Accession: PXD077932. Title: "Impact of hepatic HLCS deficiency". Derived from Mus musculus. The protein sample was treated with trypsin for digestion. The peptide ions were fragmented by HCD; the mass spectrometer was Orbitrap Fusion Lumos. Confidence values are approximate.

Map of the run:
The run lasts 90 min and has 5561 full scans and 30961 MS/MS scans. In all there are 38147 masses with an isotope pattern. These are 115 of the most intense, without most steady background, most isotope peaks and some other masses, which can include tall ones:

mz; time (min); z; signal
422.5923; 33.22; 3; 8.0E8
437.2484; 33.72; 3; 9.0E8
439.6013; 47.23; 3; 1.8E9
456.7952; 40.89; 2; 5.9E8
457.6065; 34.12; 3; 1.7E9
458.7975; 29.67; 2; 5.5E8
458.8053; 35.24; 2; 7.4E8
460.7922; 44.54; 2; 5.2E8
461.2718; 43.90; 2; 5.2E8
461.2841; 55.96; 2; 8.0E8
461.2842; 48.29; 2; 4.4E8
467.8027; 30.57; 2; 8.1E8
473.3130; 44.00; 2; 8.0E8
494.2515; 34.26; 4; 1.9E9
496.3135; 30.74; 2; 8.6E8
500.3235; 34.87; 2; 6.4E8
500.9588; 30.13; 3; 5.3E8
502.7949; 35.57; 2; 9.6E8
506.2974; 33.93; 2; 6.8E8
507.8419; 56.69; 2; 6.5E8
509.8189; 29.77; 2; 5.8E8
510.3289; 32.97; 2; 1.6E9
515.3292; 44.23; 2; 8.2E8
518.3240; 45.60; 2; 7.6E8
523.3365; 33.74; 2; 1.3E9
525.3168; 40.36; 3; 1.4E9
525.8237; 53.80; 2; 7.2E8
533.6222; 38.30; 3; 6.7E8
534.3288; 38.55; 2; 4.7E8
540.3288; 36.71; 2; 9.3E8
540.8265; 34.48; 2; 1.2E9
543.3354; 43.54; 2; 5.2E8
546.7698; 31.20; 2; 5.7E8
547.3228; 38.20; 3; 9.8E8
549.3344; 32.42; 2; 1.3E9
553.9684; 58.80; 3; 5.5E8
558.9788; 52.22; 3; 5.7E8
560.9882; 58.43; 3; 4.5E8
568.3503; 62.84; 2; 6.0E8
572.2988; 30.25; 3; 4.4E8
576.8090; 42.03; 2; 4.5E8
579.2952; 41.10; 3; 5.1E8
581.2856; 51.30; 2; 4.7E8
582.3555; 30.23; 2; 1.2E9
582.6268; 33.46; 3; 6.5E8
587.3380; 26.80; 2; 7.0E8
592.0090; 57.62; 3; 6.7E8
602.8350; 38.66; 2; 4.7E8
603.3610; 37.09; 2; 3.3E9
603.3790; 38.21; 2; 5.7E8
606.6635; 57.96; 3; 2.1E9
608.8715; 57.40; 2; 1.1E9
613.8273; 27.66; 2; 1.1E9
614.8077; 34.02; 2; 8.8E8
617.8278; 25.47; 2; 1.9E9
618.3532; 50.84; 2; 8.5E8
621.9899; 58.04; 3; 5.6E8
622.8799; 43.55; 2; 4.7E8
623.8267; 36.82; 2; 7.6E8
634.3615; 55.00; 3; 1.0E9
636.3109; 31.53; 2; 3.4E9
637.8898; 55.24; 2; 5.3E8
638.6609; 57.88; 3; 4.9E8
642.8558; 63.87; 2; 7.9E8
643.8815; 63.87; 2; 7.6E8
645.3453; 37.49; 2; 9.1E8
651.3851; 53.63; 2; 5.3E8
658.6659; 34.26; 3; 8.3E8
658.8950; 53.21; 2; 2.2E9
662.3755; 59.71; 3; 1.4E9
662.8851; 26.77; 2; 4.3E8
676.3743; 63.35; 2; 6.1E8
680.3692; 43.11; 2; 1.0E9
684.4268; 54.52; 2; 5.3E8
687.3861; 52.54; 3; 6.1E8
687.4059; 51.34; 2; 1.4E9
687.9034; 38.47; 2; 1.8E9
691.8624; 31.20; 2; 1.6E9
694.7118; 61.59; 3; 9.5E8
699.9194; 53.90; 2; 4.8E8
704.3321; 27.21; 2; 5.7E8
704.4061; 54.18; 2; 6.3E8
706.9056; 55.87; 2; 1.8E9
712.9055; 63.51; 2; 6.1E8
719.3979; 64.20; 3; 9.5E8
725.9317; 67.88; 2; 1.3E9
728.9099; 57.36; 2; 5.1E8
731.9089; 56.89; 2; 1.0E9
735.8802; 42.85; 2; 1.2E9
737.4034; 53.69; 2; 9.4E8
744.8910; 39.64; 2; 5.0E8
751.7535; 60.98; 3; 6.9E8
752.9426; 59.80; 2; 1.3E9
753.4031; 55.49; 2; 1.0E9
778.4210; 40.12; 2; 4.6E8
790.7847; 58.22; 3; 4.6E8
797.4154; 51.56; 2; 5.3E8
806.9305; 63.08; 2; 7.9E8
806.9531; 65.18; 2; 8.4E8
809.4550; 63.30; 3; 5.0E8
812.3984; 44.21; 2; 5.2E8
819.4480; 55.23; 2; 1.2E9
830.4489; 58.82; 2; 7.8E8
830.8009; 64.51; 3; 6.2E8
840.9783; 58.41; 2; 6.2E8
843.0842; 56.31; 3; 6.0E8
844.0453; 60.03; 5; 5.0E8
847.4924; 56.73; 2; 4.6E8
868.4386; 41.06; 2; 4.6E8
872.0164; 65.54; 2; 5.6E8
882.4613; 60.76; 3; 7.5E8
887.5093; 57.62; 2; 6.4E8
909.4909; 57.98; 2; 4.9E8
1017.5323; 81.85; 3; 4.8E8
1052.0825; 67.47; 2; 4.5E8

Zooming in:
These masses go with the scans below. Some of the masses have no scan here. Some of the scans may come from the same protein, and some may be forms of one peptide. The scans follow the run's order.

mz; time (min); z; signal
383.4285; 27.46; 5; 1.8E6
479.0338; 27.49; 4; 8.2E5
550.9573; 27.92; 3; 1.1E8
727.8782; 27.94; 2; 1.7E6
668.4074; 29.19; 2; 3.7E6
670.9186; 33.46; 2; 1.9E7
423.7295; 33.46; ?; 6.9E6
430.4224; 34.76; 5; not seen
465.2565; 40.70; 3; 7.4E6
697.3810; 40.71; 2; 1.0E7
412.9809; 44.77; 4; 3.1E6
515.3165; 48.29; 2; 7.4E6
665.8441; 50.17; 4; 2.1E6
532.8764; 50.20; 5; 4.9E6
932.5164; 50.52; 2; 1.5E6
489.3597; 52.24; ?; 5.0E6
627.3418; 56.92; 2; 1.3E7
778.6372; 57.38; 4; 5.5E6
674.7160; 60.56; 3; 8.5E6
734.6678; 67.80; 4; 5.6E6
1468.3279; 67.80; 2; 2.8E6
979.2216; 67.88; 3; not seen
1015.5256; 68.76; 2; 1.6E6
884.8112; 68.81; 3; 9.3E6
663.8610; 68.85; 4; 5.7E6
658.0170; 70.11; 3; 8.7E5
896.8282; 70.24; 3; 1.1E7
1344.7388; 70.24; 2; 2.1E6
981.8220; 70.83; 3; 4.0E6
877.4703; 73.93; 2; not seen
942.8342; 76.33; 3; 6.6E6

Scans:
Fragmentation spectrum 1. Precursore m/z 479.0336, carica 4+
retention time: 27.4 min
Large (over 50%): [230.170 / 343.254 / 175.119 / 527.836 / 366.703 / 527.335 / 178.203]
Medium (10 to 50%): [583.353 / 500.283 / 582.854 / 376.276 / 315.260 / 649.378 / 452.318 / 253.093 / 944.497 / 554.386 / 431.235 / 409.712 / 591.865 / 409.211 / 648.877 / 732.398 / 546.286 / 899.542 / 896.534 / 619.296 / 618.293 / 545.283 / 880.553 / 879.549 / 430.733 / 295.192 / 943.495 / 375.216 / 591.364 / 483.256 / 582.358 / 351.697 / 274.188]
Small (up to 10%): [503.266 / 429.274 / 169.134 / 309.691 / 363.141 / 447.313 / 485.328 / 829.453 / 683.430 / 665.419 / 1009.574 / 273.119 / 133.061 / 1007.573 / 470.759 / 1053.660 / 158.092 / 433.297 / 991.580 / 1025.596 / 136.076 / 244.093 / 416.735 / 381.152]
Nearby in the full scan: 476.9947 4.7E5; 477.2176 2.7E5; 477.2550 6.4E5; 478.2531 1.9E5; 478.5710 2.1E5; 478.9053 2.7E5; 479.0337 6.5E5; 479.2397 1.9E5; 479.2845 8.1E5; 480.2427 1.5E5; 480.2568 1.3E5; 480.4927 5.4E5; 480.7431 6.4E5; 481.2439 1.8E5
Possible sequences: {"(tmt)-IHHDQPVK(tmt)PLDR": "very high"}
Protein: UDP-glucuronosyltransferase 2A3 (Ugt2a3, Q8BWQ1) (or a close relative)
Marked peaks:
* 158.092 = y1-NH3
* 175.119 = y1
* 230.170 = tag ion
* 244.093 = internal DQ
* 253.093 = internal HD
* 273.119 = y2-NH3
* 315.260 = a1
* 343.254 = b1
* 366.703 = b4++
* 381.152 = internal HDQ
* 429.274 = y5++
* 430.733 = b5++
* 452.318 = a2
* 483.256 = y4-NH3
* 500.283 = y4
* 527.335 = y7++
* 554.386 = internal PVK(tmt)
* 582.358 = y8-H2O++
* 582.854 = y8-NH3++
* 583.353 = y8-NH3++ isotope
* 591.364 = y8++
* 648.877 = y9++
* 683.430 = internal K(tmt)PLD
* 732.398 = b4
* 879.549 = internal PVK(tmt)PLD
* 880.553 = internal PVK(tmt)PLD isotope
* 1053.660 = y7

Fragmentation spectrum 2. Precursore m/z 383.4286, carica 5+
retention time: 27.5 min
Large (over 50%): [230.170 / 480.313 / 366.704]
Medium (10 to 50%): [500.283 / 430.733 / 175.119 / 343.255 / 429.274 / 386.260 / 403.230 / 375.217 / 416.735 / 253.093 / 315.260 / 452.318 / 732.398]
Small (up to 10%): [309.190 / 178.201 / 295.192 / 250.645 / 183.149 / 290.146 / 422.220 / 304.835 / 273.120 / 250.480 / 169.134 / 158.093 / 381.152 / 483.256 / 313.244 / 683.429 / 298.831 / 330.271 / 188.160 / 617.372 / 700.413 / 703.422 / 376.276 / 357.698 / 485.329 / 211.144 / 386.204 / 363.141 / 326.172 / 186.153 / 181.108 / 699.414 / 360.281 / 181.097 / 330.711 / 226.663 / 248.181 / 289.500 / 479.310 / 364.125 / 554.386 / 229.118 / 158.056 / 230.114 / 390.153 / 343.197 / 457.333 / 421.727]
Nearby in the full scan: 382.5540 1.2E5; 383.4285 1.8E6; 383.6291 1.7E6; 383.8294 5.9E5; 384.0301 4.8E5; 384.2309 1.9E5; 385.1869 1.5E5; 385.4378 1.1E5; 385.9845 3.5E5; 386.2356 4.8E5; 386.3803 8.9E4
The same neutral mass as scan 1, in a different charge state and at about the same time. Recurring here: that scan's b1, b4, b4++, b5++, y1, y4 and y5++.
Possible sequences: {"(tmt)-IHHDQPVK(tmt)PLDR": "very high"}
Protein: UDP-glucuronosyltransferase 2A3 (Ugt2a3, Q8BWQ1) (or a close relative)
Marked peaks:
* 158.093 = y1-NH3
* 175.119 = y1
* 183.149 = internal PL-CO
* 211.144 = internal PL
* 229.118 = internal LD
* 230.170 = tag ion
* 250.645 = y4++
* 253.093 = internal HD
* 273.120 = y2-NH3
* 290.146 = y2
* 309.190 = b3++
* 315.260 = a1
* 326.172 = internal PLD
* 343.255 = b1
* 357.698 = b4-H2O++
* 366.704 = b4++
* 381.152 = internal HDQ
* 386.204 = y3-NH3
* 390.153 = internal HHD
* 403.230 = y3
* 421.727 = b5-H2O++
* 422.220 = b5-NH3++
* 429.274 = y5++
* 430.733 = b5++
* 452.318 = a2
* 457.333 = internal VK(tmt)
* 480.313 = b2
* 483.256 = y4-NH3
* 500.283 = y4
* 554.386 = internal PVK(tmt)
* 617.372 = b3
* 683.429 = internal K(tmt)PLD
* 732.398 = b4

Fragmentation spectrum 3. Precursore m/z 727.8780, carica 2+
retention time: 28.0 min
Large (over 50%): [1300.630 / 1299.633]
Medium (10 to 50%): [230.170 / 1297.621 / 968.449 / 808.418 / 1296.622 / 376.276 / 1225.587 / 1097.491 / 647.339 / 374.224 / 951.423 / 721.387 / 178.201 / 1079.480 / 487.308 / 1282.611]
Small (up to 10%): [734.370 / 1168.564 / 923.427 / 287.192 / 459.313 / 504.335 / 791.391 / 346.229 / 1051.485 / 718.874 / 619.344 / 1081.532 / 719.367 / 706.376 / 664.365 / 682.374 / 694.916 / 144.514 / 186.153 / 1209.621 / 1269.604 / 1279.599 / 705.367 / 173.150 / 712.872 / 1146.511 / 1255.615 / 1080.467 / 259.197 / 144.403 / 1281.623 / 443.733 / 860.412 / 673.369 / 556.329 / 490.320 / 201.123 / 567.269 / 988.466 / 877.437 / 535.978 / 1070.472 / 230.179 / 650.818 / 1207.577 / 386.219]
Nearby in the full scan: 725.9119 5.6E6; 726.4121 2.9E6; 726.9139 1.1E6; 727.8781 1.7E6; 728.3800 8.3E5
Possible sequences: {"(tmt)-GSLC(cam)SGC(cam)QK(tmt)": "very high"}
Protein: Paxillin (Pxn, Q8VI36)
Marked peaks:
* 230.170 = tag ion
* 259.197 = a1
* 287.192 = b1
* 346.229 = a2
* 374.224 = b2
* 376.276 = y1
* 459.313 = a3
* 487.308 = b3
* 504.335 = y2
* 619.344 = a4
* 647.339 = b4
* 664.365 = y3
* 706.376 = a5
* 718.874 = parent-H2O++
* 719.367 = parent-NH3++
* 721.387 = y4
* 734.370 = b5
* 791.391 = b6
* 808.418 = y5
* 923.427 = a7
* 951.423 = b7
* 968.449 = y6
* 1051.485 = a8
* 1079.480 = b8
* 1081.532 = y7
* 1168.564 = y8

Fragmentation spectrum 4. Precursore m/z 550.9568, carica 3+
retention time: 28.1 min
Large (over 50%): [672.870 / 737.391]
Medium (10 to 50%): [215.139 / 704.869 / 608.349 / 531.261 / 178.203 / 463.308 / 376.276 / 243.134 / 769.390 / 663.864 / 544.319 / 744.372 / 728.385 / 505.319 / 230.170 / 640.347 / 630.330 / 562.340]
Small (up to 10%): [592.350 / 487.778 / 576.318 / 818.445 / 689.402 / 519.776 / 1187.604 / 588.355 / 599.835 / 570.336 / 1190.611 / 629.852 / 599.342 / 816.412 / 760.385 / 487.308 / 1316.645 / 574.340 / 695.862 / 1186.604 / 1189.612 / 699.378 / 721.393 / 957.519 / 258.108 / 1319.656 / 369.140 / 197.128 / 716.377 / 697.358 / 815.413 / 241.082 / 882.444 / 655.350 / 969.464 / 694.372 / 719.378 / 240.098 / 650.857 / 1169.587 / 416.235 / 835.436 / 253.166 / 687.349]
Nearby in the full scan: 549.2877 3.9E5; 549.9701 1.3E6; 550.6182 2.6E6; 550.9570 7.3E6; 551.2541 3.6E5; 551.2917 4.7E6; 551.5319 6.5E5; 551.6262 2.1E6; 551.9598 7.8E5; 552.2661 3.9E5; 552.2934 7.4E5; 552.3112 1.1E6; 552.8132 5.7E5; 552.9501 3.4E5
Possible sequences: {"(tmt)-ADDVNANEESK(tmt) at M+1": "high"}
Protein: Lymphatic vessel endothelial hyaluronic acid receptor 1 (Lyve1, Q8BHC0)
Marked peaks:
* 230.170 = tag ion
* 376.276 = y1
* 416.235 = b2
* 463.308 = y2
* 531.261 = b3
* 574.340 = y3-H2O
* 592.350 = y3
* 630.330 = b4
* 716.377 = a5
* 721.393 = y4
* 744.372 = b5
* 815.413 = b6
* 816.412 = b6 isotope
* 835.436 = y5

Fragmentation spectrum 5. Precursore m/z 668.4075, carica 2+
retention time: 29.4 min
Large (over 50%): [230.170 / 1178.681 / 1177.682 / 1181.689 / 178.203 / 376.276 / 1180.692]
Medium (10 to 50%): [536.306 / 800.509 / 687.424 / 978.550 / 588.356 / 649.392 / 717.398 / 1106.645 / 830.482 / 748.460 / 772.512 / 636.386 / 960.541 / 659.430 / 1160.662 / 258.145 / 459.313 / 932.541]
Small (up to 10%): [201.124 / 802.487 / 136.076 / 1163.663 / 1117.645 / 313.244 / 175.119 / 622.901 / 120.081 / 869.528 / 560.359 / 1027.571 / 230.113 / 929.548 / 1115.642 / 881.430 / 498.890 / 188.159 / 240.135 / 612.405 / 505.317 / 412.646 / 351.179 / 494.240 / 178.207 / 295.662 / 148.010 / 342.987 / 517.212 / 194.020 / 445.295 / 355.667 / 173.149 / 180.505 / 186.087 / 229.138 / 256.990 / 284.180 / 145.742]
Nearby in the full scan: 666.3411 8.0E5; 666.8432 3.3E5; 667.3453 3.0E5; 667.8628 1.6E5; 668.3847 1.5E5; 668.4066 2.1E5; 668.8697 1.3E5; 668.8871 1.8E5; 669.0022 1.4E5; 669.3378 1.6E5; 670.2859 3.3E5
Possible sequences: {"K(tmt)TEVLC(cam)K(tmt)": "moderate", "(tmt)-KTEVLC(cam)K(tmt)": "very low"}
Protein: Carnitine O-palmitoyltransferase 2, mitochondrial (Cpt2, P52825)
Marked peaks (first sequence):
* 230.170 = tag ion
* 376.276 = y1
* 459.313 = b2
* 536.306 = y2
* 560.359 = a3
* 588.356 = b3
* 649.392 = y3
* 659.430 = a4
* 687.424 = b4
* 748.460 = y4
* 772.512 = a5
* 800.509 = b5
* 932.541 = a6
* 960.541 = b6
* 978.550 = y6

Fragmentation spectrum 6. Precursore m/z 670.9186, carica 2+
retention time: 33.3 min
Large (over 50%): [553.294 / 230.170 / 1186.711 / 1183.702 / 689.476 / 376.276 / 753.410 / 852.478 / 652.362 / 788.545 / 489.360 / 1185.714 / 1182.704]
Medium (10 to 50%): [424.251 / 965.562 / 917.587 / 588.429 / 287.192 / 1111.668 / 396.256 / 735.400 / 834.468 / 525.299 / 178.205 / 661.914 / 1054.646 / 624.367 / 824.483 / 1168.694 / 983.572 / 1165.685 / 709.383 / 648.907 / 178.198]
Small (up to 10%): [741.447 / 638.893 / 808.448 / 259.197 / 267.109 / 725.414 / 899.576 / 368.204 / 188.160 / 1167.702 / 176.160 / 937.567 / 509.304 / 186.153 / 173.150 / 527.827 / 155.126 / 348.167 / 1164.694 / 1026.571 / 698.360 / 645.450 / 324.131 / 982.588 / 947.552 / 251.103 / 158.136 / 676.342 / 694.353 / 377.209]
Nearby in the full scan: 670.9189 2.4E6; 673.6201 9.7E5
Possible sequences: {"(tmt)-GHEVTVLK(tmt)": "very high"}
Protein: UDP-glucuronosyltransferase 2A3 (Ugt2a3, Q8BWQ1)
Marked peaks:
* 230.170 = tag ion
* 259.197 = a1
* 267.109 = internal HE
* 287.192 = b1
* 368.204 = b5-H2O++
* 376.276 = y1
* 377.209 = b5++
* 396.256 = a2
* 424.251 = b2
* 489.360 = y2
* 525.299 = a3
* 527.827 = y7++
* 553.294 = b3
* 588.429 = y3
* 624.367 = a4
* 652.362 = b4
* 661.914 = parent-H2O++
* 689.476 = y4
* 725.414 = a5
* 735.400 = b5-H2O
* 753.410 = b5
* 788.545 = y5
* 824.483 = a6
* 834.468 = b6-H2O
* 852.478 = b6
* 899.576 = y6-H2O
* 917.587 = y6
* 937.567 = a7
* 947.552 = b7-H2O
* 965.562 = b7
* 1054.646 = y7

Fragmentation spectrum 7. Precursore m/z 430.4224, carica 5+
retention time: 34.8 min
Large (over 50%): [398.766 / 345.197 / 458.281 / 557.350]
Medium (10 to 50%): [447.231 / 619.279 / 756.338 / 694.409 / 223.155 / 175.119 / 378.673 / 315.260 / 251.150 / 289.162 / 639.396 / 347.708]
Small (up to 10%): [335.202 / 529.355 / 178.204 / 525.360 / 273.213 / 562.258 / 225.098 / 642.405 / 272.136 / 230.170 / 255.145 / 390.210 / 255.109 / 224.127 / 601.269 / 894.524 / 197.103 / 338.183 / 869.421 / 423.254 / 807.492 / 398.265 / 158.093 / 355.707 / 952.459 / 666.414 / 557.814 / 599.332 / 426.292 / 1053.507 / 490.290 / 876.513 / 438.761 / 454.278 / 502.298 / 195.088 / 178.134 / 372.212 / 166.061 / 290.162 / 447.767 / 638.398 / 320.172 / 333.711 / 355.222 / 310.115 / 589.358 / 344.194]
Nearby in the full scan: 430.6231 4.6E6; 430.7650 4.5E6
Possible sequences: {"(tmt)-DLVHLSHTM(ox)LHGDGTNR": "very high"}
Protein: Carnitine O-palmitoyltransferase 2, mitochondrial (Cpt2, P52825)
Marked peaks:
* 158.093 = y1-NH3
* 175.119 = y1
* 195.088 = internal HG
* 197.103 = internal SH-CO
* 223.155 = internal HL-CO
* 225.098 = internal SH
* 230.170 = tag ion
* 251.150 = internal HL
* 272.136 = y2-NH3
* 289.162 = y2
* 310.115 = internal HGD
* 320.172 = internal HLS-H2O
* 338.183 = internal HLS
* 345.197 = b1
* 347.708 = b4++
* 378.673 = y7++
* 390.210 = y3
* 438.761 = b6-H2O++
* 447.231 = y4
* 447.767 = b6++
* 458.281 = b2
* 529.355 = a3
* 557.350 = b3
* 557.814 = b8-H2O++
* 562.258 = y5
* 601.269 = y6-H2O
* 619.279 = y6
* 666.414 = a4
* 694.409 = b4
* 756.338 = y7
* 807.492 = b5
* 869.421 = y8
* 876.513 = b6-H2O
* 894.524 = b6
* 952.459 = y9-CH4SO
* 1053.507 = y10-CH4SO

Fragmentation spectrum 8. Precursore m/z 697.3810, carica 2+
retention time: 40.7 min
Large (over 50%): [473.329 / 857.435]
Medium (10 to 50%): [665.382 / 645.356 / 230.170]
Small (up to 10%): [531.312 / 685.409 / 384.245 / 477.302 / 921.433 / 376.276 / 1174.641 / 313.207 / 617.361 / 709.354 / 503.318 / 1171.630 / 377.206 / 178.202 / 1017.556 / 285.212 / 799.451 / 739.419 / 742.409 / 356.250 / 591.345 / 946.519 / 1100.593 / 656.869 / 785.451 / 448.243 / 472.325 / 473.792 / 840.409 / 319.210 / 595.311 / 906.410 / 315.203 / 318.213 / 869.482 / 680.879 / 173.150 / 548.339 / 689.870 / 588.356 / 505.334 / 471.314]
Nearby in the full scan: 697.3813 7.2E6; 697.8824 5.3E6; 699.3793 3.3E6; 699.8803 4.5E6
Possible sequences: {"(tmt)-M(ox)AFNPDPK(tmt)": "very high"}
Protein: Carnitine O-palmitoyltransferase 2, mitochondrial (Cpt2, P52825)
Marked peaks:
* 230.170 = tag ion
* 376.276 = y1
* 377.206 = b1
* 384.245 = b2-CH4SO
* 448.243 = b2
* 473.329 = y2
* 531.312 = b3-CH4SO
* 588.356 = y3
* 595.311 = b3
* 645.356 = b4-CH4SO
* 665.382 = parent-CH4SO++
* 685.409 = y4
* 709.354 = b4
* 742.409 = b5-CH4SO
* 799.451 = y5
* 857.435 = b6-CH4SO
* 921.433 = b6
* 946.519 = y6
* 1017.556 = y7

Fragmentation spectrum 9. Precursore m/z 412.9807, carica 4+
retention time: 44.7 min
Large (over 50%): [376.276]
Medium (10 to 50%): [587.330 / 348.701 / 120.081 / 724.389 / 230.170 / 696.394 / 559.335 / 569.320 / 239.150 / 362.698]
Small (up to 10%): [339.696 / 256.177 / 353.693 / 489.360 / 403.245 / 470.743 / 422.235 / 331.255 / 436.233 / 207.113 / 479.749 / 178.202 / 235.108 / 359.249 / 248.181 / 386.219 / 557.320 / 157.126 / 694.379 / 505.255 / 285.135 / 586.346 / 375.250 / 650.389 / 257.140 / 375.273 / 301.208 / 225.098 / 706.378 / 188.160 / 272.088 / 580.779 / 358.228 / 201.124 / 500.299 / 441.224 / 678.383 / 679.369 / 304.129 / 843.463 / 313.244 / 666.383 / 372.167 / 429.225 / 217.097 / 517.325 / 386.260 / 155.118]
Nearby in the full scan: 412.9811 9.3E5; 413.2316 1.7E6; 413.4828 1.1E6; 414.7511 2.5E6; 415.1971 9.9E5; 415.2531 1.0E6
Possible sequences: {"VRFPSHFSSDLK(tmt)": "very high"}
Protein: cAMP-dependent protein kinase catalytic subunit alpha (Prkaca, P05132) (or a close relative)
Marked peaks:
* 120.081 = b2-NH3++
* 207.113 = internal FS-CO
* 217.097 = internal FS-H2O
* 225.098 = internal SH
* 230.170 = tag ion
* 235.108 = internal FS
* 239.150 = b2-NH3
* 256.177 = b2
* 257.140 = internal HF-CO
* 285.135 = internal HF
* 353.693 = b6-H2O++
* 359.249 = y1-NH3
* 362.698 = b6++
* 372.167 = internal SHF
* 375.250 = a3
* 376.276 = y1
* 386.219 = b3-NH3
* 403.245 = b3
* 436.233 = b7++
* 470.743 = b8-H2O++
* 479.749 = b8++
* 489.360 = y2
* 500.299 = b4
* 559.335 = a5
* 569.320 = b5-H2O
* 580.779 = b10++
* 587.330 = b5
* 696.394 = a6
* 706.378 = b6-H2O
* 724.389 = b6

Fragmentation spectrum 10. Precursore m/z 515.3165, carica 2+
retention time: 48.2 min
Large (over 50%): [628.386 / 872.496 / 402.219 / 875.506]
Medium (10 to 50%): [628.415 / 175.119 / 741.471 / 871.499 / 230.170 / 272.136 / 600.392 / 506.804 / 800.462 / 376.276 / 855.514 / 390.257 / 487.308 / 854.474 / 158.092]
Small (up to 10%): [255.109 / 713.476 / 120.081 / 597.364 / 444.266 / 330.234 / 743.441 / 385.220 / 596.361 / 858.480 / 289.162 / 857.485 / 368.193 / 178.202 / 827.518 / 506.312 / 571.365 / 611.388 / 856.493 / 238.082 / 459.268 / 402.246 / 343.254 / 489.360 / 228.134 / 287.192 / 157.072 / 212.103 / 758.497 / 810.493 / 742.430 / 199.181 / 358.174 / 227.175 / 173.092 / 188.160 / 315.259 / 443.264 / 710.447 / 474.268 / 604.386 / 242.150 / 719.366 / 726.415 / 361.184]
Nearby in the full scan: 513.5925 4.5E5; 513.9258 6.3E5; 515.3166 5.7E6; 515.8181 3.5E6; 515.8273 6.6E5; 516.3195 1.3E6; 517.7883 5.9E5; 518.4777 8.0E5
Possible sequences: {"(tmt)-GDLLLNR": "low"}
Protein: 26S proteasome non-ATPase regulatory subunit 6 (Psmd6, Q99JI4), if the peptide is right
Marked peaks:
* 158.092 = y1-NH3
* 175.119 = y1
* 199.181 = internal LL-CO
* 227.175 = internal LL
* 228.134 = internal LN
* 230.170 = tag ion
* 272.136 = y2-NH3
* 287.192 = b1
* 289.162 = y2
* 385.220 = y3-NH3
* 402.219 = b2
* 402.246 = y3
* 487.308 = a3
* 506.312 = parent-H2O++
* 506.804 = parent-NH3++
* 600.392 = a4
* 611.388 = y5-NH3
* 628.386 = b4
* 628.415 = y5
* 713.476 = a5
* 726.415 = y6-NH3
* 741.471 = b5
* 743.441 = y6
* 827.518 = a6
* 855.514 = b6

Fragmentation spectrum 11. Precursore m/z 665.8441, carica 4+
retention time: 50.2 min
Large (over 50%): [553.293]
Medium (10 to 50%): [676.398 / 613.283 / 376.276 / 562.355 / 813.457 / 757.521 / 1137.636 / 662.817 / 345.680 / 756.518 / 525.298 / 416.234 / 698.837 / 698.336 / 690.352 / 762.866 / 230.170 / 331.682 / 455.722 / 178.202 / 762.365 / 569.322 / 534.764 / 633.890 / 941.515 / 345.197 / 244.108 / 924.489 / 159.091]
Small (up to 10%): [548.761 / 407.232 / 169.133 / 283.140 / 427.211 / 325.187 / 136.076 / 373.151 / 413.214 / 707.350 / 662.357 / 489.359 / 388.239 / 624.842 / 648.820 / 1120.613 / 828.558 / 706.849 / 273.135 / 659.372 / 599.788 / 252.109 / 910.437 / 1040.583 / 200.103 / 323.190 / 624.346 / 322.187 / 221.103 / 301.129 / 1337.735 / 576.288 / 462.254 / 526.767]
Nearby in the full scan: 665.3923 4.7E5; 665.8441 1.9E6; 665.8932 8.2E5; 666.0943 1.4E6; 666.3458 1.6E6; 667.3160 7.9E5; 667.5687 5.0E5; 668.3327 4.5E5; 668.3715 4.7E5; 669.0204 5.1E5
Possible sequences: {"(tmt)-DAHHYGWEVAQPVQHNWK(tmt)": "very high"}
Protein: Thioredoxin reductase 2, mitochondrial (Txnrd2, Q9JLT4)
Marked peaks:
* 136.076 = immonium Y
* 159.091 = immonium W
* 200.103 = internal AQ
* 230.170 = tag ion
* 244.108 = internal GW
* 252.109 = internal HN
* 273.135 = internal HY-CO
* 301.129 = internal HY
* 325.187 = internal QPV
* 345.197 = b1
* 345.680 = b4++
* 373.151 = internal GWE
* 376.276 = y1
* 388.239 = a2
* 407.232 = y4++
* 416.234 = b2
* 427.211 = b5++
* 455.722 = b6++
* 525.298 = a3
* 548.761 = b7++
* 553.293 = b3
* 562.355 = y2
* 569.322 = y7++
* 576.288 = internal PVQHN
* 613.283 = b8++
* 624.842 = y8-NH3++
* 659.372 = y3-NH3
* 662.357 = a4
* 662.817 = b9++
* 676.398 = y3
* 690.352 = b4
* 698.336 = b10++
* 698.837 = b10++ isotope
* 762.365 = b11++
* 762.866 = b11++ isotope
* 813.457 = y4
* 910.437 = b6
* 924.489 = y5-NH3
* 941.515 = y5
* 1040.583 = y6
* 1120.613 = y7-NH3
* 1137.636 = y7

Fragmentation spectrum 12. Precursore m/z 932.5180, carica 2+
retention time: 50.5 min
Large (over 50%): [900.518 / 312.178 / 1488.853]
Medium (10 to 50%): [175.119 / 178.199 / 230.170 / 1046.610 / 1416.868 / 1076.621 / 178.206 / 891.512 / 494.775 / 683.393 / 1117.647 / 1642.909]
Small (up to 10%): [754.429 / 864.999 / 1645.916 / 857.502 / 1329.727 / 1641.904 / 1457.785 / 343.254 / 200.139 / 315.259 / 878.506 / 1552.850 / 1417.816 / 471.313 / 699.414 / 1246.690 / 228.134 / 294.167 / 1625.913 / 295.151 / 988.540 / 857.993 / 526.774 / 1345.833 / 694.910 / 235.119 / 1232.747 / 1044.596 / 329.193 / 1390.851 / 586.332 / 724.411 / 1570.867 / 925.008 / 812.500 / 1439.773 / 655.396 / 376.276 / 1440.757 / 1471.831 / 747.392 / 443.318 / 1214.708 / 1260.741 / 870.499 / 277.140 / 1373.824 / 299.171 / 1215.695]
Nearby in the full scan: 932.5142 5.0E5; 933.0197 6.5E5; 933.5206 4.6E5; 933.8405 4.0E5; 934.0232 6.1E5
Possible sequences: {"(tmt)-LQM(ox)EAPHIIVGTPGR": "very high"}
Protein: Eukaryotic initiation factor 4A-I (Eif4a1, P60843)
Marked peaks:
* 175.119 = y1
* 230.170 = tag ion
* 315.259 = a1
* 329.193 = y3
* 343.254 = b1
* 443.318 = a2
* 471.313 = b2
* 526.774 = b7++
* 586.332 = y6
* 683.393 = b4-CH4SO
* 699.414 = y7
* 747.392 = b4
* 754.429 = b5-CH4SO
* 812.500 = y8
* 900.518 = parent-CH4SO++
* 988.540 = b7-CH4SO
* 1046.610 = y10
* 1117.647 = y11
* 1214.708 = b9-CH4SO
* 1246.690 = y12
* 1329.727 = y13-CH4SO
* 1457.785 = y14-CH4SO
* 1625.913 = b14-CH4SO

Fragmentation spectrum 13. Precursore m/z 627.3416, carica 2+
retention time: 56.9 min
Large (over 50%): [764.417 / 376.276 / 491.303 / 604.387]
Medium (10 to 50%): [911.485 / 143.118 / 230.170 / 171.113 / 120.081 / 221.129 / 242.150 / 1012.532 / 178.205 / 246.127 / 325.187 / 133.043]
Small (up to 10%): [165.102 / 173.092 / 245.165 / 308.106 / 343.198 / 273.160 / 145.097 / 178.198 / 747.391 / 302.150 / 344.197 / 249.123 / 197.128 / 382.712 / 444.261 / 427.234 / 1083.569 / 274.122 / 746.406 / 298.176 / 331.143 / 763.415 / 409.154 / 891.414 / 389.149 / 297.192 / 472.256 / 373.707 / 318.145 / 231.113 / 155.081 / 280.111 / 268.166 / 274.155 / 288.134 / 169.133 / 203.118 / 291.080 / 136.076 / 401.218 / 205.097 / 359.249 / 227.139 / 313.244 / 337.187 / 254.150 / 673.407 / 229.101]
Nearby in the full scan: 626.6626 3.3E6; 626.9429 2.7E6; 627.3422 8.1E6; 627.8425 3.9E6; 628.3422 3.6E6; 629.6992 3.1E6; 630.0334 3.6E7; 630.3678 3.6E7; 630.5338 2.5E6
Possible sequences: {"GLATFC(cam)LDK(tmt)": "very high"}
Protein: Membrane-associated progesterone receptor component 1 (Pgrmc1, O55022) (or a close relative)
Marked peaks:
* 120.081 = immonium F
* 133.043 = immonium C(cam)
* 143.118 = a2
* 145.097 = internal AT-CO
* 155.081 = internal AT-H2O
* 171.113 = b2
* 173.092 = internal AT
* 221.129 = internal TF-CO
* 230.170 = tag ion
* 231.113 = internal TF-H2O
* 242.150 = b3
* 246.127 = internal C(cam)L-CO
* 249.123 = internal TF
* 274.122 = internal C(cam)L
* 280.111 = internal FC(cam)-CO
* 308.106 = internal FC(cam)
* 325.187 = b4-H2O
* 343.198 = b4
* 359.249 = y1-NH3
* 373.707 = y4-H2O++
* 376.276 = y1
* 382.712 = y4++
* 389.149 = internal C(cam)LD
* 409.154 = internal TFC(cam)
* 472.256 = b5-H2O
* 491.303 = y2
* 604.387 = y3
* 746.406 = y4-H2O
* 747.391 = y4-NH3
* 764.417 = y4
* 911.485 = y5
* 1012.532 = y6
* 1083.569 = y7

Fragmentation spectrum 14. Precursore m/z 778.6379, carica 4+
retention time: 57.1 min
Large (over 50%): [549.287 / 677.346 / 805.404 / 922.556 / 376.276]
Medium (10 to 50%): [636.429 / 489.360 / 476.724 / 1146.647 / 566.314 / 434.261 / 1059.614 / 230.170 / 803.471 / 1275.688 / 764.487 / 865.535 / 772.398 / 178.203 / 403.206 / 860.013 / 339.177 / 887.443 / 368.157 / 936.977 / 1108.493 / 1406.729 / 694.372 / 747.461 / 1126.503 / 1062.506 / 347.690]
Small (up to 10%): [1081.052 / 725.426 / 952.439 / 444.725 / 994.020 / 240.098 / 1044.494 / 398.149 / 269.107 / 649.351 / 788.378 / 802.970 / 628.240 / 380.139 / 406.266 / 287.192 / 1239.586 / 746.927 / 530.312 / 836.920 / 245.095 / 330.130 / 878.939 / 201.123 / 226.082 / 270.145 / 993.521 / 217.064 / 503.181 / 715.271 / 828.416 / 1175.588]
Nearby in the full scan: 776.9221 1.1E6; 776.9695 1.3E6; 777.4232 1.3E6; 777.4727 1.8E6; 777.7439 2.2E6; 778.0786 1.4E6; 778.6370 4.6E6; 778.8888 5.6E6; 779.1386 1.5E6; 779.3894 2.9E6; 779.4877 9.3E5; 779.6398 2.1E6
Possible sequences: {"(tmt)-GFDQQM(ox)SSLVTEHMESHGTQFLK(tmt)": "very high"}
Protein: Thioredoxin reductase 2, mitochondrial (Txnrd2, Q9JLT4)
Marked peaks:
* 201.123 = internal SL
* 230.170 = tag ion
* 269.107 = internal HM
* 287.192 = b1
* 368.157 = internal TEH
* 376.276 = y1
* 380.139 = internal EHM-H2O
* 398.149 = internal EHM
* 406.266 = a2
* 434.261 = b2
* 489.360 = y2
* 530.312 = y7++
* 549.287 = b3
* 636.429 = y3
* 649.351 = a4
* 677.346 = b4
* 747.461 = y4-NH3
* 764.487 = y4
* 772.398 = y11++
* 788.378 = b5-NH3
* 805.404 = b5
* 836.920 = y12++
* 865.535 = y5
* 887.443 = y13++
* 922.556 = y6
* 936.977 = y14++
* 952.439 = b6
* 993.521 = y15++
* 994.020 = y15++ isotope
* 1059.614 = y7
* 1062.506 = b8-CH4SO
* 1108.493 = b8-H2O
* 1126.503 = b8
* 1146.647 = y8
* 1175.588 = b9-CH4SO
* 1239.586 = b9
* 1275.688 = y9
* 1406.729 = y10

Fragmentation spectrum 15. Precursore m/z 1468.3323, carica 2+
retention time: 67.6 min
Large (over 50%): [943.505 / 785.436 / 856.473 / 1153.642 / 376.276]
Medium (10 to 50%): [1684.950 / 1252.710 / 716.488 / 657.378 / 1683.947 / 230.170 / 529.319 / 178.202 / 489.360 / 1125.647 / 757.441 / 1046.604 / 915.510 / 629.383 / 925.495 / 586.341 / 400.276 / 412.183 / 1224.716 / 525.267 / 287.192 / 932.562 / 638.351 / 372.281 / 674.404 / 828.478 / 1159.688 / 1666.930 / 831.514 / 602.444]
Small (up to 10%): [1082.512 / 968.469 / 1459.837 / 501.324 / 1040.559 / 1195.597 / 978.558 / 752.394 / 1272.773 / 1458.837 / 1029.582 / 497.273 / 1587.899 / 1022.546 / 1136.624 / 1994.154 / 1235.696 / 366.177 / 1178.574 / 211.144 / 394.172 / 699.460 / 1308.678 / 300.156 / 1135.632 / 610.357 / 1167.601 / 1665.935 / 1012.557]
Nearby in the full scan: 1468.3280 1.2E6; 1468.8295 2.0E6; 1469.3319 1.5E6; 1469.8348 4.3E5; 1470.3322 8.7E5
Possible sequences: {"(tmt)-GIEGAQASPLVPGAGEIINTDNIIK(tmt)": "very high"}
Protein: ATP-binding cassette sub-family D member 3 (Abcd3, P55096)
Marked peaks:
* 211.144 = internal PL
* 230.170 = tag ion
* 287.192 = b1
* 300.156 = internal IEG
* 372.281 = a2
* 376.276 = y1
* 400.276 = b2
* 412.183 = internal PGAGE
* 489.360 = y2
* 501.324 = a3
* 525.267 = internal PGAGEI
* 529.319 = b3
* 586.341 = b4
* 602.444 = y3
* 629.383 = a5
* 657.378 = b5
* 699.460 = y4-NH3
* 716.488 = y4
* 757.441 = a6
* 785.436 = b6
* 828.478 = a7
* 831.514 = y5
* 856.473 = b7
* 915.510 = a8
* 925.495 = b8-H2O
* 932.562 = y6
* 943.505 = b8
* 1012.557 = a9
* 1022.546 = b9-H2O
* 1029.582 = y7-NH3
* 1040.559 = b9
* 1046.604 = y7
* 1125.647 = a10
* 1135.632 = b10-H2O
* 1136.624 = b10-NH3
* 1153.642 = b10
* 1159.688 = y8
* 1224.716 = a11
* 1252.710 = b11
* 1272.773 = y9
* 1458.837 = y11
* 1459.837 = y11 isotope
* 1665.935 = y14-H2O
* 1666.930 = y14-NH3
* 1683.947 = y14
* 1684.950 = y14 isotope

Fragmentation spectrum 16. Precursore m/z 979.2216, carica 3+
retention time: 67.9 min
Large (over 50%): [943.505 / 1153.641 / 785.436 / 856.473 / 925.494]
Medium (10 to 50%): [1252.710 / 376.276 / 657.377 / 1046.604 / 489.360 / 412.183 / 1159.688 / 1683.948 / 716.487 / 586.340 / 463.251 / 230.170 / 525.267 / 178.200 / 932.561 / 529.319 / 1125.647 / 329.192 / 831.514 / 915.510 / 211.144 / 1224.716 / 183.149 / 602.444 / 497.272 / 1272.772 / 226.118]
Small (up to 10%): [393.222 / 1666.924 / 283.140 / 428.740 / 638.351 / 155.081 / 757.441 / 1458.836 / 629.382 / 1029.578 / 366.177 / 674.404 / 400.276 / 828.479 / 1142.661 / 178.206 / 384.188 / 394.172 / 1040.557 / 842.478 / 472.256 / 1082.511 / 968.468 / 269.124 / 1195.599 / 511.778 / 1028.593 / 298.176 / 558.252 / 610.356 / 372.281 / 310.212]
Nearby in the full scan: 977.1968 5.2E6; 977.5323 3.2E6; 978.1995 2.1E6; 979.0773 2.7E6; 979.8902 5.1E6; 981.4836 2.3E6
The same neutral mass as scan 15, at another charge and at about the same time. The peaks in common include that scan's y4, y5, y6, y7, y8, y9, y11 and y14.
Possible sequences: {"(tmt)-GIEGAQASPLVPGAGEIINTDNIIK(tmt)": "very high"}
Protein: ATP-binding cassette sub-family D member 3 (Abcd3, P55096)
Marked peaks:
* 155.081 = internal PG
* 183.149 = internal PL-CO
* 211.144 = internal PL
* 226.118 = internal PGA
* 230.170 = tag ion
* 283.140 = internal PGAG
* 298.176 = internal SPL
* 310.212 = internal PLV
* 372.281 = a2
* 376.276 = y1
* 384.188 = internal QASP
* 400.276 = b2
* 412.183 = internal PGAGE
* 489.360 = y2
* 525.267 = internal PGAGEI
* 529.319 = b3
* 586.340 = b4
* 602.444 = y3
* 629.382 = a5
* 657.377 = b5
* 716.487 = y4
* 757.441 = a6
* 785.436 = b6
* 828.479 = a7
* 831.514 = y5
* 842.478 = y14++
* 856.473 = b7
* 915.510 = a8
* 925.494 = b8-H2O
* 932.561 = y6
* 943.505 = b8
* 1028.593 = y7-H2O
* 1029.578 = y7-NH3
* 1040.557 = b9
* 1046.604 = y7
* 1125.647 = a10
* 1142.661 = y8-NH3
* 1153.641 = b10
* 1159.688 = y8
* 1224.716 = a11
* 1252.710 = b11
* 1272.772 = y9
* 1458.836 = y11
* 1666.924 = y14-NH3
* 1683.948 = y14

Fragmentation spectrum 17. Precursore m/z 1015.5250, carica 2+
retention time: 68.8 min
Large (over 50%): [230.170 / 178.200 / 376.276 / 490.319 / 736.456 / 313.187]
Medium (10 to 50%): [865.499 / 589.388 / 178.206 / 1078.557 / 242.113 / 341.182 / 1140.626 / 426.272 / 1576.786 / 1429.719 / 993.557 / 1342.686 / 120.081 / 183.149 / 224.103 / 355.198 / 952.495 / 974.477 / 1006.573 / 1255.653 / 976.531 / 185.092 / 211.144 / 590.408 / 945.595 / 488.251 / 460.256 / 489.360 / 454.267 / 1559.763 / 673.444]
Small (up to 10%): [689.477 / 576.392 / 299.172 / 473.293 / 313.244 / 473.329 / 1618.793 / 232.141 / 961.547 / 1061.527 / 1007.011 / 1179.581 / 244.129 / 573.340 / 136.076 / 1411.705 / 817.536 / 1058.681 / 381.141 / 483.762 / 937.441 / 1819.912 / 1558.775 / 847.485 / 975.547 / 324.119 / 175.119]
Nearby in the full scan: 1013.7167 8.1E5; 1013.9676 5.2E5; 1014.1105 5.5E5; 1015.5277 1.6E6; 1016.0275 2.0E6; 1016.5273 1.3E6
Possible sequences: {"LPSGVFSSDFQEFVNK(tmt)": "very high"}
Protein: Dual specificity mitogen-activated protein kinase kinase 2 (Map2k2, Q63932)
Marked peaks:
* 120.081 = immonium F
* 183.149 = a2
* 185.092 = internal PS
* 211.144 = b2
* 224.103 = internal PSG-H2O
* 230.170 = tag ion
* 242.113 = internal PSG
* 244.129 = internal SGV
* 341.182 = internal PSGV
* 355.198 = b4
* 376.276 = y1
* 426.272 = a5
* 454.267 = b5
* 473.293 = y2-NH3
* 488.251 = internal PSGVF
* 490.319 = y2
* 589.388 = y3
* 736.456 = y4
* 847.485 = y5-H2O
* 865.499 = y5
* 975.547 = y6-H2O
* 976.531 = y6-NH3
* 993.557 = y6
* 1007.011 = parent-NH3++
* 1140.626 = y7
* 1255.653 = y8
* 1342.686 = y9
* 1411.705 = y10-H2O
* 1429.719 = y10
* 1558.775 = y11-H2O
* 1559.763 = y11-NH3
* 1576.786 = y11
* 1819.912 = y14

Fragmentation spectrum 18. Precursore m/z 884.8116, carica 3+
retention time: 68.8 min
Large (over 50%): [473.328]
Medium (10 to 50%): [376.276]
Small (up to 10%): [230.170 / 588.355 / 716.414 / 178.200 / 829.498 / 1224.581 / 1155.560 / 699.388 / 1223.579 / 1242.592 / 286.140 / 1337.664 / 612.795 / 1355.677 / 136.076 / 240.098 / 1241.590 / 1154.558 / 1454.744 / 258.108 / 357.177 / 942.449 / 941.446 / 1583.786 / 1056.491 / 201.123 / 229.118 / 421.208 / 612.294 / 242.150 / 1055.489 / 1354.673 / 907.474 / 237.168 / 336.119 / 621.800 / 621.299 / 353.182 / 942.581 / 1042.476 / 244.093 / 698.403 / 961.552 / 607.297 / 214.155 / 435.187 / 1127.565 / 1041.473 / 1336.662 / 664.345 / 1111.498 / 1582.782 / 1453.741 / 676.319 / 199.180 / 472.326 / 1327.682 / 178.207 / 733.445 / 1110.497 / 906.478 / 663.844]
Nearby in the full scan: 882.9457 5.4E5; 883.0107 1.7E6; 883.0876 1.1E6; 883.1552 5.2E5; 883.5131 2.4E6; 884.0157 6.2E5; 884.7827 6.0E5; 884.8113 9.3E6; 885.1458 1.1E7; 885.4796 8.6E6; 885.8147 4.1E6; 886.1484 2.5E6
Possible sequences: {"IGDYVQQHGGVSLVEQLLQDPK(tmt)": "very high"}
Protein: Histidine--tRNA ligase, cytoplasmic (Hars1, Q61035)
Marked peaks:
* 136.076 = immonium Y
* 201.123 = internal SL
* 214.155 = internal QL-CO
* 229.118 = internal VE
* 230.170 = tag ion
* 237.168 = y2++
* 240.098 = internal EQ-H2O
* 242.150 = internal QL
* 244.093 = internal QD
* 258.108 = internal EQ
* 286.140 = b3
* 336.119 = internal GDY
* 357.177 = internal VEQ
* 376.276 = y1
* 435.187 = internal GDYV
* 473.328 = y2
* 588.355 = y3
* 612.294 = b12-H2O++
* 612.795 = b12-H2O++ isotope
* 621.299 = b12++
* 621.800 = b12++ isotope
* 698.403 = y4-H2O
* 699.388 = y4-NH3
* 716.414 = y4
* 829.498 = y5
* 941.446 = b8
* 942.449 = b8 isotope
* 942.581 = y6
* 1055.489 = b10
* 1056.491 = b10 isotope
* 1154.558 = b11
* 1223.579 = b12-H2O
* 1224.581 = b12-H2O isotope
* 1241.590 = b12
* 1242.592 = b12 isotope
* 1336.662 = b13-H2O
* 1354.673 = b13
* 1453.741 = b14
* 1582.782 = b15
* 1583.786 = b15 isotope

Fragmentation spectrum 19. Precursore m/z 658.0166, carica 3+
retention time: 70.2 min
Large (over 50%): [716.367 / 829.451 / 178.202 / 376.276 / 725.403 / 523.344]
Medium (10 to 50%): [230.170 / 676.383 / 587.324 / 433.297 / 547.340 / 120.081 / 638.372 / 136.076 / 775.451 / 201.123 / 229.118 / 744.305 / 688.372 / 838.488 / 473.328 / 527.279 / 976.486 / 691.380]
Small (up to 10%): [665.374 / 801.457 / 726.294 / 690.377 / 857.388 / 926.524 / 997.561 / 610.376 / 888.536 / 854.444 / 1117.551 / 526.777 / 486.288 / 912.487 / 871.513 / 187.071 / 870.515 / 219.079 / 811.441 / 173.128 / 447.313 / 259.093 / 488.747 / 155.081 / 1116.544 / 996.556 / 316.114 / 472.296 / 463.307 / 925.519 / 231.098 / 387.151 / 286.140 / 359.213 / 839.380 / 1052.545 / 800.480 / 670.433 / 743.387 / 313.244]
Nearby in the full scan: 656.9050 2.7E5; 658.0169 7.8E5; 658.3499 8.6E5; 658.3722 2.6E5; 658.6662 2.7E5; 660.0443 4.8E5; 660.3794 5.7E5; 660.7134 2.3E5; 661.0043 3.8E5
Possible sequences: {"(tmt)-ELDELM(ox)ASLSDFK(tmt)": "very high"}
Protein: Paxillin (Pxn, Q8VI36)
Marked peaks:
* 120.081 = immonium F
* 173.128 = internal SL-CO
* 201.123 = internal SL
* 219.079 = internal M(ox)A
* 229.118 = internal LD
* 230.170 = tag ion
* 359.213 = b1
* 376.276 = y1
* 472.296 = b2
* 523.344 = y2
* 587.324 = b3
* 638.372 = y3
* 688.372 = a4
* 716.367 = b4
* 725.403 = y4
* 801.457 = a5
* 811.441 = b5-H2O
* 829.451 = b5
* 838.488 = y5
* 912.487 = b6-CH4SO
* 925.519 = y6
* 976.486 = b6
* 996.556 = y7
* 1116.544 = b8-H2O
* 1117.551 = b8-H2O isotope

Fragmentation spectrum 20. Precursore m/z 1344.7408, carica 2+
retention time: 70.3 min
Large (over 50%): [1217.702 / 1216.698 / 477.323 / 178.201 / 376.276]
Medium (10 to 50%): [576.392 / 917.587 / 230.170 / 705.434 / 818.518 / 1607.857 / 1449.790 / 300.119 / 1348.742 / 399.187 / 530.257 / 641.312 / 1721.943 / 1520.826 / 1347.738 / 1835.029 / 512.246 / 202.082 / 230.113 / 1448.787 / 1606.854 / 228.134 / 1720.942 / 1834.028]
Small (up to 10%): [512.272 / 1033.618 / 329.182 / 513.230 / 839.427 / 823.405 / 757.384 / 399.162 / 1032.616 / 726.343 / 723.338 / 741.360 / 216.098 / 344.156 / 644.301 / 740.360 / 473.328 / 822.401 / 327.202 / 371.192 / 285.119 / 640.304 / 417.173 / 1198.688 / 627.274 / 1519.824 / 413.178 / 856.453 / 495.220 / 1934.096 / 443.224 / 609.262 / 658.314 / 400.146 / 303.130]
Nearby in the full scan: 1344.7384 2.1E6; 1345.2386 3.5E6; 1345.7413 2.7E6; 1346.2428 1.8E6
Possible sequences: {"LNSNTQVVLLSATMPSDVLEVTK(tmt)": "very high"}
Protein: Eukaryotic initiation factor 4A-I (Eif4a1, P60843)
Marked peaks:
* 202.082 = internal NS
* 216.098 = internal NT
* 228.134 = b2
* 230.113 = internal TQ
* 230.170 = tag ion
* 285.119 = internal SNT-H2O
* 300.119 = internal PSD
* 303.130 = internal SNT
* 327.202 = internal QVV
* 329.182 = internal TQV
* 344.156 = internal NTQ
* 376.276 = y1
* 399.187 = internal PSDV
* 417.173 = internal NSNT
* 443.224 = internal NTQV
* 477.323 = y2
* 512.246 = b5-H2O
* 512.272 = internal PSDVL
* 513.230 = b5-NH3
* 530.257 = b5
* 576.392 = y3
* 640.304 = b6-H2O
* 641.312 = internal PSDVLE
* 658.314 = b6
* 705.434 = y4
* 740.360 = b7-NH3
* 757.384 = b7
* 818.518 = y5
* 839.427 = b8-NH3
* 856.453 = b8
* 917.587 = y6
* 1032.616 = y7
* 1033.618 = y7 isotope
* 1198.688 = y9-H2O
* 1216.698 = y9
* 1217.702 = y9 isotope
* 1347.738 = y10
* 1348.742 = y10 isotope
* 1448.787 = y11
* 1519.824 = y12
* 1606.854 = y13

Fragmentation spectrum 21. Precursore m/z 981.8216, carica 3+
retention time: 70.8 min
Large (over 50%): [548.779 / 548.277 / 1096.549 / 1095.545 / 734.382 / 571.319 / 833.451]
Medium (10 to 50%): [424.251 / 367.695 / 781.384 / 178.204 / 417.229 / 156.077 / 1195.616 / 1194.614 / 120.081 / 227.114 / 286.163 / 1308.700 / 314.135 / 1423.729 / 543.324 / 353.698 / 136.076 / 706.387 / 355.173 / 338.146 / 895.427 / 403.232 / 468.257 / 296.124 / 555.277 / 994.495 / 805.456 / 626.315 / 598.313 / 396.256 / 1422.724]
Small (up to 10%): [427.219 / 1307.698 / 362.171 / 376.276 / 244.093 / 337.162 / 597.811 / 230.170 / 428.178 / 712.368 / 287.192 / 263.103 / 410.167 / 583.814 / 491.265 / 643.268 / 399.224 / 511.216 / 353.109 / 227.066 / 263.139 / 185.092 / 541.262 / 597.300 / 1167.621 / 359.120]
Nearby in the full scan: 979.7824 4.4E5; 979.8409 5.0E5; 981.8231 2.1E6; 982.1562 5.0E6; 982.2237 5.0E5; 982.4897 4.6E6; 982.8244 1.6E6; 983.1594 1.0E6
Possible sequences: {"(tmt)-GHFYVFDVLDQDGNIVNPSEIQAH": "very high"}
Protein: Carnitine O-palmitoyltransferase 2, mitochondrial (Cpt2, P52825)
Marked peaks:
* 120.081 = immonium F
* 136.076 = immonium Y
* 156.077 = y1
* 185.092 = internal PS
* 227.114 = y2
* 230.170 = tag ion
* 244.093 = internal DQ
* 263.103 = internal FD
* 263.139 = internal YV
* 286.163 = b3++
* 287.192 = b1
* 296.124 = internal PSE-H2O
* 314.135 = internal PSE
* 337.162 = y3-H2O
* 338.146 = y3-NH3
* 355.173 = y3
* 359.120 = internal DQD
* 362.171 = internal VFD
* 367.695 = b4++
* 396.256 = a2
* 417.229 = b5++
* 424.251 = b2
* 427.219 = internal PSEI
* 428.178 = internal NPSE
* 468.257 = y4
* 543.324 = a3
* 548.277 = b7++
* 548.779 = b7++ isotope
* 555.277 = internal PSEIQ
* 571.319 = b3
* 597.300 = y5
* 597.811 = b8++
* 598.313 = b8++ isotope
* 626.315 = internal PSEIQA
* 706.387 = a4
* 734.382 = b4
* 781.384 = y7
* 805.456 = a5
* 833.451 = b5
* 895.427 = y8
* 994.495 = y9
* 1095.545 = b7
* 1096.549 = b7 isotope
* 1194.614 = b8
* 1195.616 = b8 isotope
* 1307.698 = b9
* 1422.724 = b10
* 1423.729 = b10 isotope

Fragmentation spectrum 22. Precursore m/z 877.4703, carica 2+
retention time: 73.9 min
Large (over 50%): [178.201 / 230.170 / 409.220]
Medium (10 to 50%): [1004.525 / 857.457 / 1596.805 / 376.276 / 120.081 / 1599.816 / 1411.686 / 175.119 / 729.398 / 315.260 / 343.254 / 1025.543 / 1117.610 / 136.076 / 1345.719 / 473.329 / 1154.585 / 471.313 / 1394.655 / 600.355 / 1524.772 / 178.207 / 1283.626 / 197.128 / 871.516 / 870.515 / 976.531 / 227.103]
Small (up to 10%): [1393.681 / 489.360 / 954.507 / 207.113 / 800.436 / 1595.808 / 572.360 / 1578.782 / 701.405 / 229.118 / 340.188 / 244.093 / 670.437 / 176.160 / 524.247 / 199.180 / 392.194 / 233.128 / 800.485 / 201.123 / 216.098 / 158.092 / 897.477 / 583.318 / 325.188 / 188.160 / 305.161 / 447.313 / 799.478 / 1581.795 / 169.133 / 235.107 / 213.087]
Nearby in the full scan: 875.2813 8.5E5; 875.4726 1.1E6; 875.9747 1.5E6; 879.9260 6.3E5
Possible sequences: {"(tmt)-IQEEAGFLIDSFR": "very high"}
Protein: Cytochrome P450 2A4 (Cyp2a4, P15392) (or a close relative)
Marked peaks:
* 120.081 = immonium F
* 158.092 = y1-NH3
* 175.119 = y1
* 201.123 = internal ID-CO
* 207.113 = internal SF-CO
* 229.118 = internal ID
* 230.170 = tag ion
* 235.107 = internal SF
* 305.161 = y2-NH3
* 315.260 = a1
* 343.254 = b1
* 392.194 = y3-NH3
* 409.220 = y3
* 471.313 = b2
* 524.247 = y4
* 572.360 = a3
* 600.355 = b3
* 701.405 = a4
* 729.398 = b4
* 800.436 = b5
* 857.457 = b6
* 897.477 = y7
* 954.507 = y8
* 976.531 = a7
* 1004.525 = b7
* 1025.543 = y9
* 1117.610 = b8
* 1154.585 = y10
* 1283.626 = y11
* 1345.719 = b10
* 1393.681 = y12-H2O
* 1394.655 = y12-NH3
* 1411.686 = y12

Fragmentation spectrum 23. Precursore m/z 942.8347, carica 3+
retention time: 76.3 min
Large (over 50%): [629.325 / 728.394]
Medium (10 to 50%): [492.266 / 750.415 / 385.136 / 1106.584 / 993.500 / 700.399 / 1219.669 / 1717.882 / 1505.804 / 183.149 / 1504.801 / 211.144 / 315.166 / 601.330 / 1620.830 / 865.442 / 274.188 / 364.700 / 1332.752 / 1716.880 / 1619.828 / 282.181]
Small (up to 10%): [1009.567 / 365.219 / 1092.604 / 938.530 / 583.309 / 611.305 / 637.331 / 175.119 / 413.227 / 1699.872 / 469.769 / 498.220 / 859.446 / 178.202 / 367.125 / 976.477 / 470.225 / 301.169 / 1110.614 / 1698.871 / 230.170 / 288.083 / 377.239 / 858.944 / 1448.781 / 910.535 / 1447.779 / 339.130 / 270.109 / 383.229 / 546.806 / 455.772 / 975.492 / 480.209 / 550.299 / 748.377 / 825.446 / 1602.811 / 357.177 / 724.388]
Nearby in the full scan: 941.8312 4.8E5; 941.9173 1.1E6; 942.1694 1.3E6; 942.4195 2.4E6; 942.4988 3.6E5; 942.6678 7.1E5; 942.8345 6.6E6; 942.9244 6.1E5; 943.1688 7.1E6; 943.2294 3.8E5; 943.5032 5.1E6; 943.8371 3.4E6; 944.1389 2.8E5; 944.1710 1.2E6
Possible sequences: {"(tmt)-FDHVPLATPN(deam)GDILIQDLSFEVR": "very high"}
Protein: ATP-binding cassette sub-family D member 3 (Abcd3, P55096)
Marked peaks:
* 175.119 = y1
* 183.149 = internal PL-CO
* 211.144 = internal PL
* 230.170 = tag ion
* 270.109 = internal PN(deam)G
* 274.188 = y2
* 282.181 = internal PLA
* 288.083 = internal N(deam)GD
* 315.166 = b3++
* 357.177 = internal IQD
* 364.700 = b4++
* 377.239 = b1
* 383.229 = internal PLAT
* 385.136 = internal PN(deam)GD
* 413.227 = b5++
* 469.769 = b6++
* 492.266 = b2
* 498.220 = internal PN(deam)GDI
* 546.806 = b8-H2O++
* 550.299 = y4
* 601.330 = a3
* 611.305 = internal PN(deam)GDIL
* 629.325 = b3
* 637.331 = y5
* 700.399 = a4
* 724.388 = y12++
* 728.394 = b4
* 750.415 = y6
* 825.446 = b5
* 858.944 = y15++
* 859.446 = y15++ isotope
* 865.442 = y7
* 910.535 = a6
* 938.530 = b6
* 975.492 = y8-H2O
* 976.477 = y8-NH3
* 993.500 = y8
* 1009.567 = b7
* 1092.604 = b8-H2O
* 1106.584 = y9
* 1110.614 = b8
* 1219.669 = y10
* 1332.752 = y11
* 1447.779 = y12
* 1448.781 = y12 isotope
* 1504.801 = y13
* 1505.804 = y13 isotope
* 1602.811 = y14-NH3
* 1619.828 = y14
* 1620.830 = y14 isotope
* 1698.871 = y15-H2O
* 1699.872 = y15-H2O isotope
* 1716.880 = y15
* 1717.882 = y15 isotope

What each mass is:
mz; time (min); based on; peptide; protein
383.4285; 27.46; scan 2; (tmt)-IHHDQPVK(tmt)PLDR; Ugt2a3 (or a close relative)
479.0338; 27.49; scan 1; (tmt)-IHHDQPVK(tmt)PLDR; Ugt2a3 (or a close relative)
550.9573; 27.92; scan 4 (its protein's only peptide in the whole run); (tmt)-ADDVNANEESK(tmt) at M+1; Lyve1 (rests on one peptide)
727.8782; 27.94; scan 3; (tmt)-GSLC(cam)SGC(cam)QK(tmt); Pxn
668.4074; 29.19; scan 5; K(tmt)TEVLC(cam)K(tmt) (site uncertain); Cpt2
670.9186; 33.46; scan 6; (tmt)-GHEVTVLK(tmt); Ugt2a3
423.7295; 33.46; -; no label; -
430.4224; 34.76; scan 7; (tmt)-DLVHLSHTM(ox)LHGDGTNR; Cpt2
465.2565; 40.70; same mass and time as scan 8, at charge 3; (tmt)-M(ox)AFNPDPK(tmt); Cpt2
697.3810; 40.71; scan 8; (tmt)-M(ox)AFNPDPK(tmt); Cpt2
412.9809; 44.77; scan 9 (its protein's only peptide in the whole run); VRFPSHFSSDLK(tmt); Prkaca (or a close relative) (rests on one peptide)
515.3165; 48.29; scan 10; (tmt)-GDLLLNR (only a guess); Psmd6, if the peptide is right
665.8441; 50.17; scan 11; (tmt)-DAHHYGWEVAQPVQHNWK(tmt); Txnrd2
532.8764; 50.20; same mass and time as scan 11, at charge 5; (tmt)-DAHHYGWEVAQPVQHNWK(tmt); Txnrd2
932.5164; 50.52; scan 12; (tmt)-LQM(ox)EAPHIIVGTPGR; Eif4a1
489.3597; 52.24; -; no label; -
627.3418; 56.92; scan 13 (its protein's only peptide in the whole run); GLATFC(cam)LDK(tmt); Pgrmc1 (or a close relative) (rests on one peptide)
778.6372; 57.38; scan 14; (tmt)-GFDQQM(ox)SSLVTEHMESHGTQFLK(tmt); Txnrd2
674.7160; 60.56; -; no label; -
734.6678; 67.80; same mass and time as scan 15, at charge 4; (tmt)-GIEGAQASPLVPGAGEIINTDNIIK(tmt); Abcd3
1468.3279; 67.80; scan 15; (tmt)-GIEGAQASPLVPGAGEIINTDNIIK(tmt); Abcd3
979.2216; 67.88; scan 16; (tmt)-GIEGAQASPLVPGAGEIINTDNIIK(tmt); Abcd3
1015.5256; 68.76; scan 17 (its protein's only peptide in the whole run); LPSGVFSSDFQEFVNK(tmt); Map2k2 (rests on one peptide)
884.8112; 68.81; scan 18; IGDYVQQHGGVSLVEQLLQDPK(tmt); Hars1
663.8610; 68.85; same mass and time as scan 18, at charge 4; IGDYVQQHGGVSLVEQLLQDPK(tmt); Hars1
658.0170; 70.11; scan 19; (tmt)-ELDELM(ox)ASLSDFK(tmt); Pxn
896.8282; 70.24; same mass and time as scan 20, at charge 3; LNSNTQVVLLSATMPSDVLEVTK(tmt); Eif4a1
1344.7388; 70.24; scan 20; LNSNTQVVLLSATMPSDVLEVTK(tmt); Eif4a1
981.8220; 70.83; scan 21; (tmt)-GHFYVFDVLDQDGNIVNPSEIQAH; Cpt2
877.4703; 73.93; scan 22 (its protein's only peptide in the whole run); (tmt)-IQEEAGFLIDSFR; Cyp2a4 (or a close relative) (rests on one peptide)
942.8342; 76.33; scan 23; (tmt)-FDHVPLATPN(deam)GDILIQDLSFEVR; Abcd3

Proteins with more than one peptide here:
- Scans 1, 2 and 6: 2 peptides of UDP-glucuronosyltransferase 2A3 (Ugt2a3, Q8BWQ1). These scans cover residues 50-57 and 448-459 of its 534 residues. 1 of the peptides could also come from a close relative.
- Scans 3 and 19: 2 peptides of Paxillin (Pxn, Q8VI36). These scans cover residues 265-277 and 532-540 of its 591 residues.
- Scans 5, 7, 8 and 21: 4 peptides of Carnitine O-palmitoyltransferase 2, mitochondrial (Cpt2, P52825). These scans cover residues 79-85, 135-142, 249-272 and 334-350 of its 658 residues.
- Scans 11 and 14: 2 peptides of Thioredoxin reductase 2, mitochondrial (Txnrd2, Q9JLT4). These scans cover residues 109-126 and 255-277 of its 524 residues.
- Scans 12 and 20: 2 peptides of Eukaryotic initiation factor 4A-I (Eif4a1, P60843). These scans cover residues 147-161 and 203-225 of its 406 residues.
- Scans 15, 16 and 23: 2 peptides of ATP-binding cassette sub-family D member 3 (Abcd3, P55096). These scans cover residues 417-464 of its 659 residues.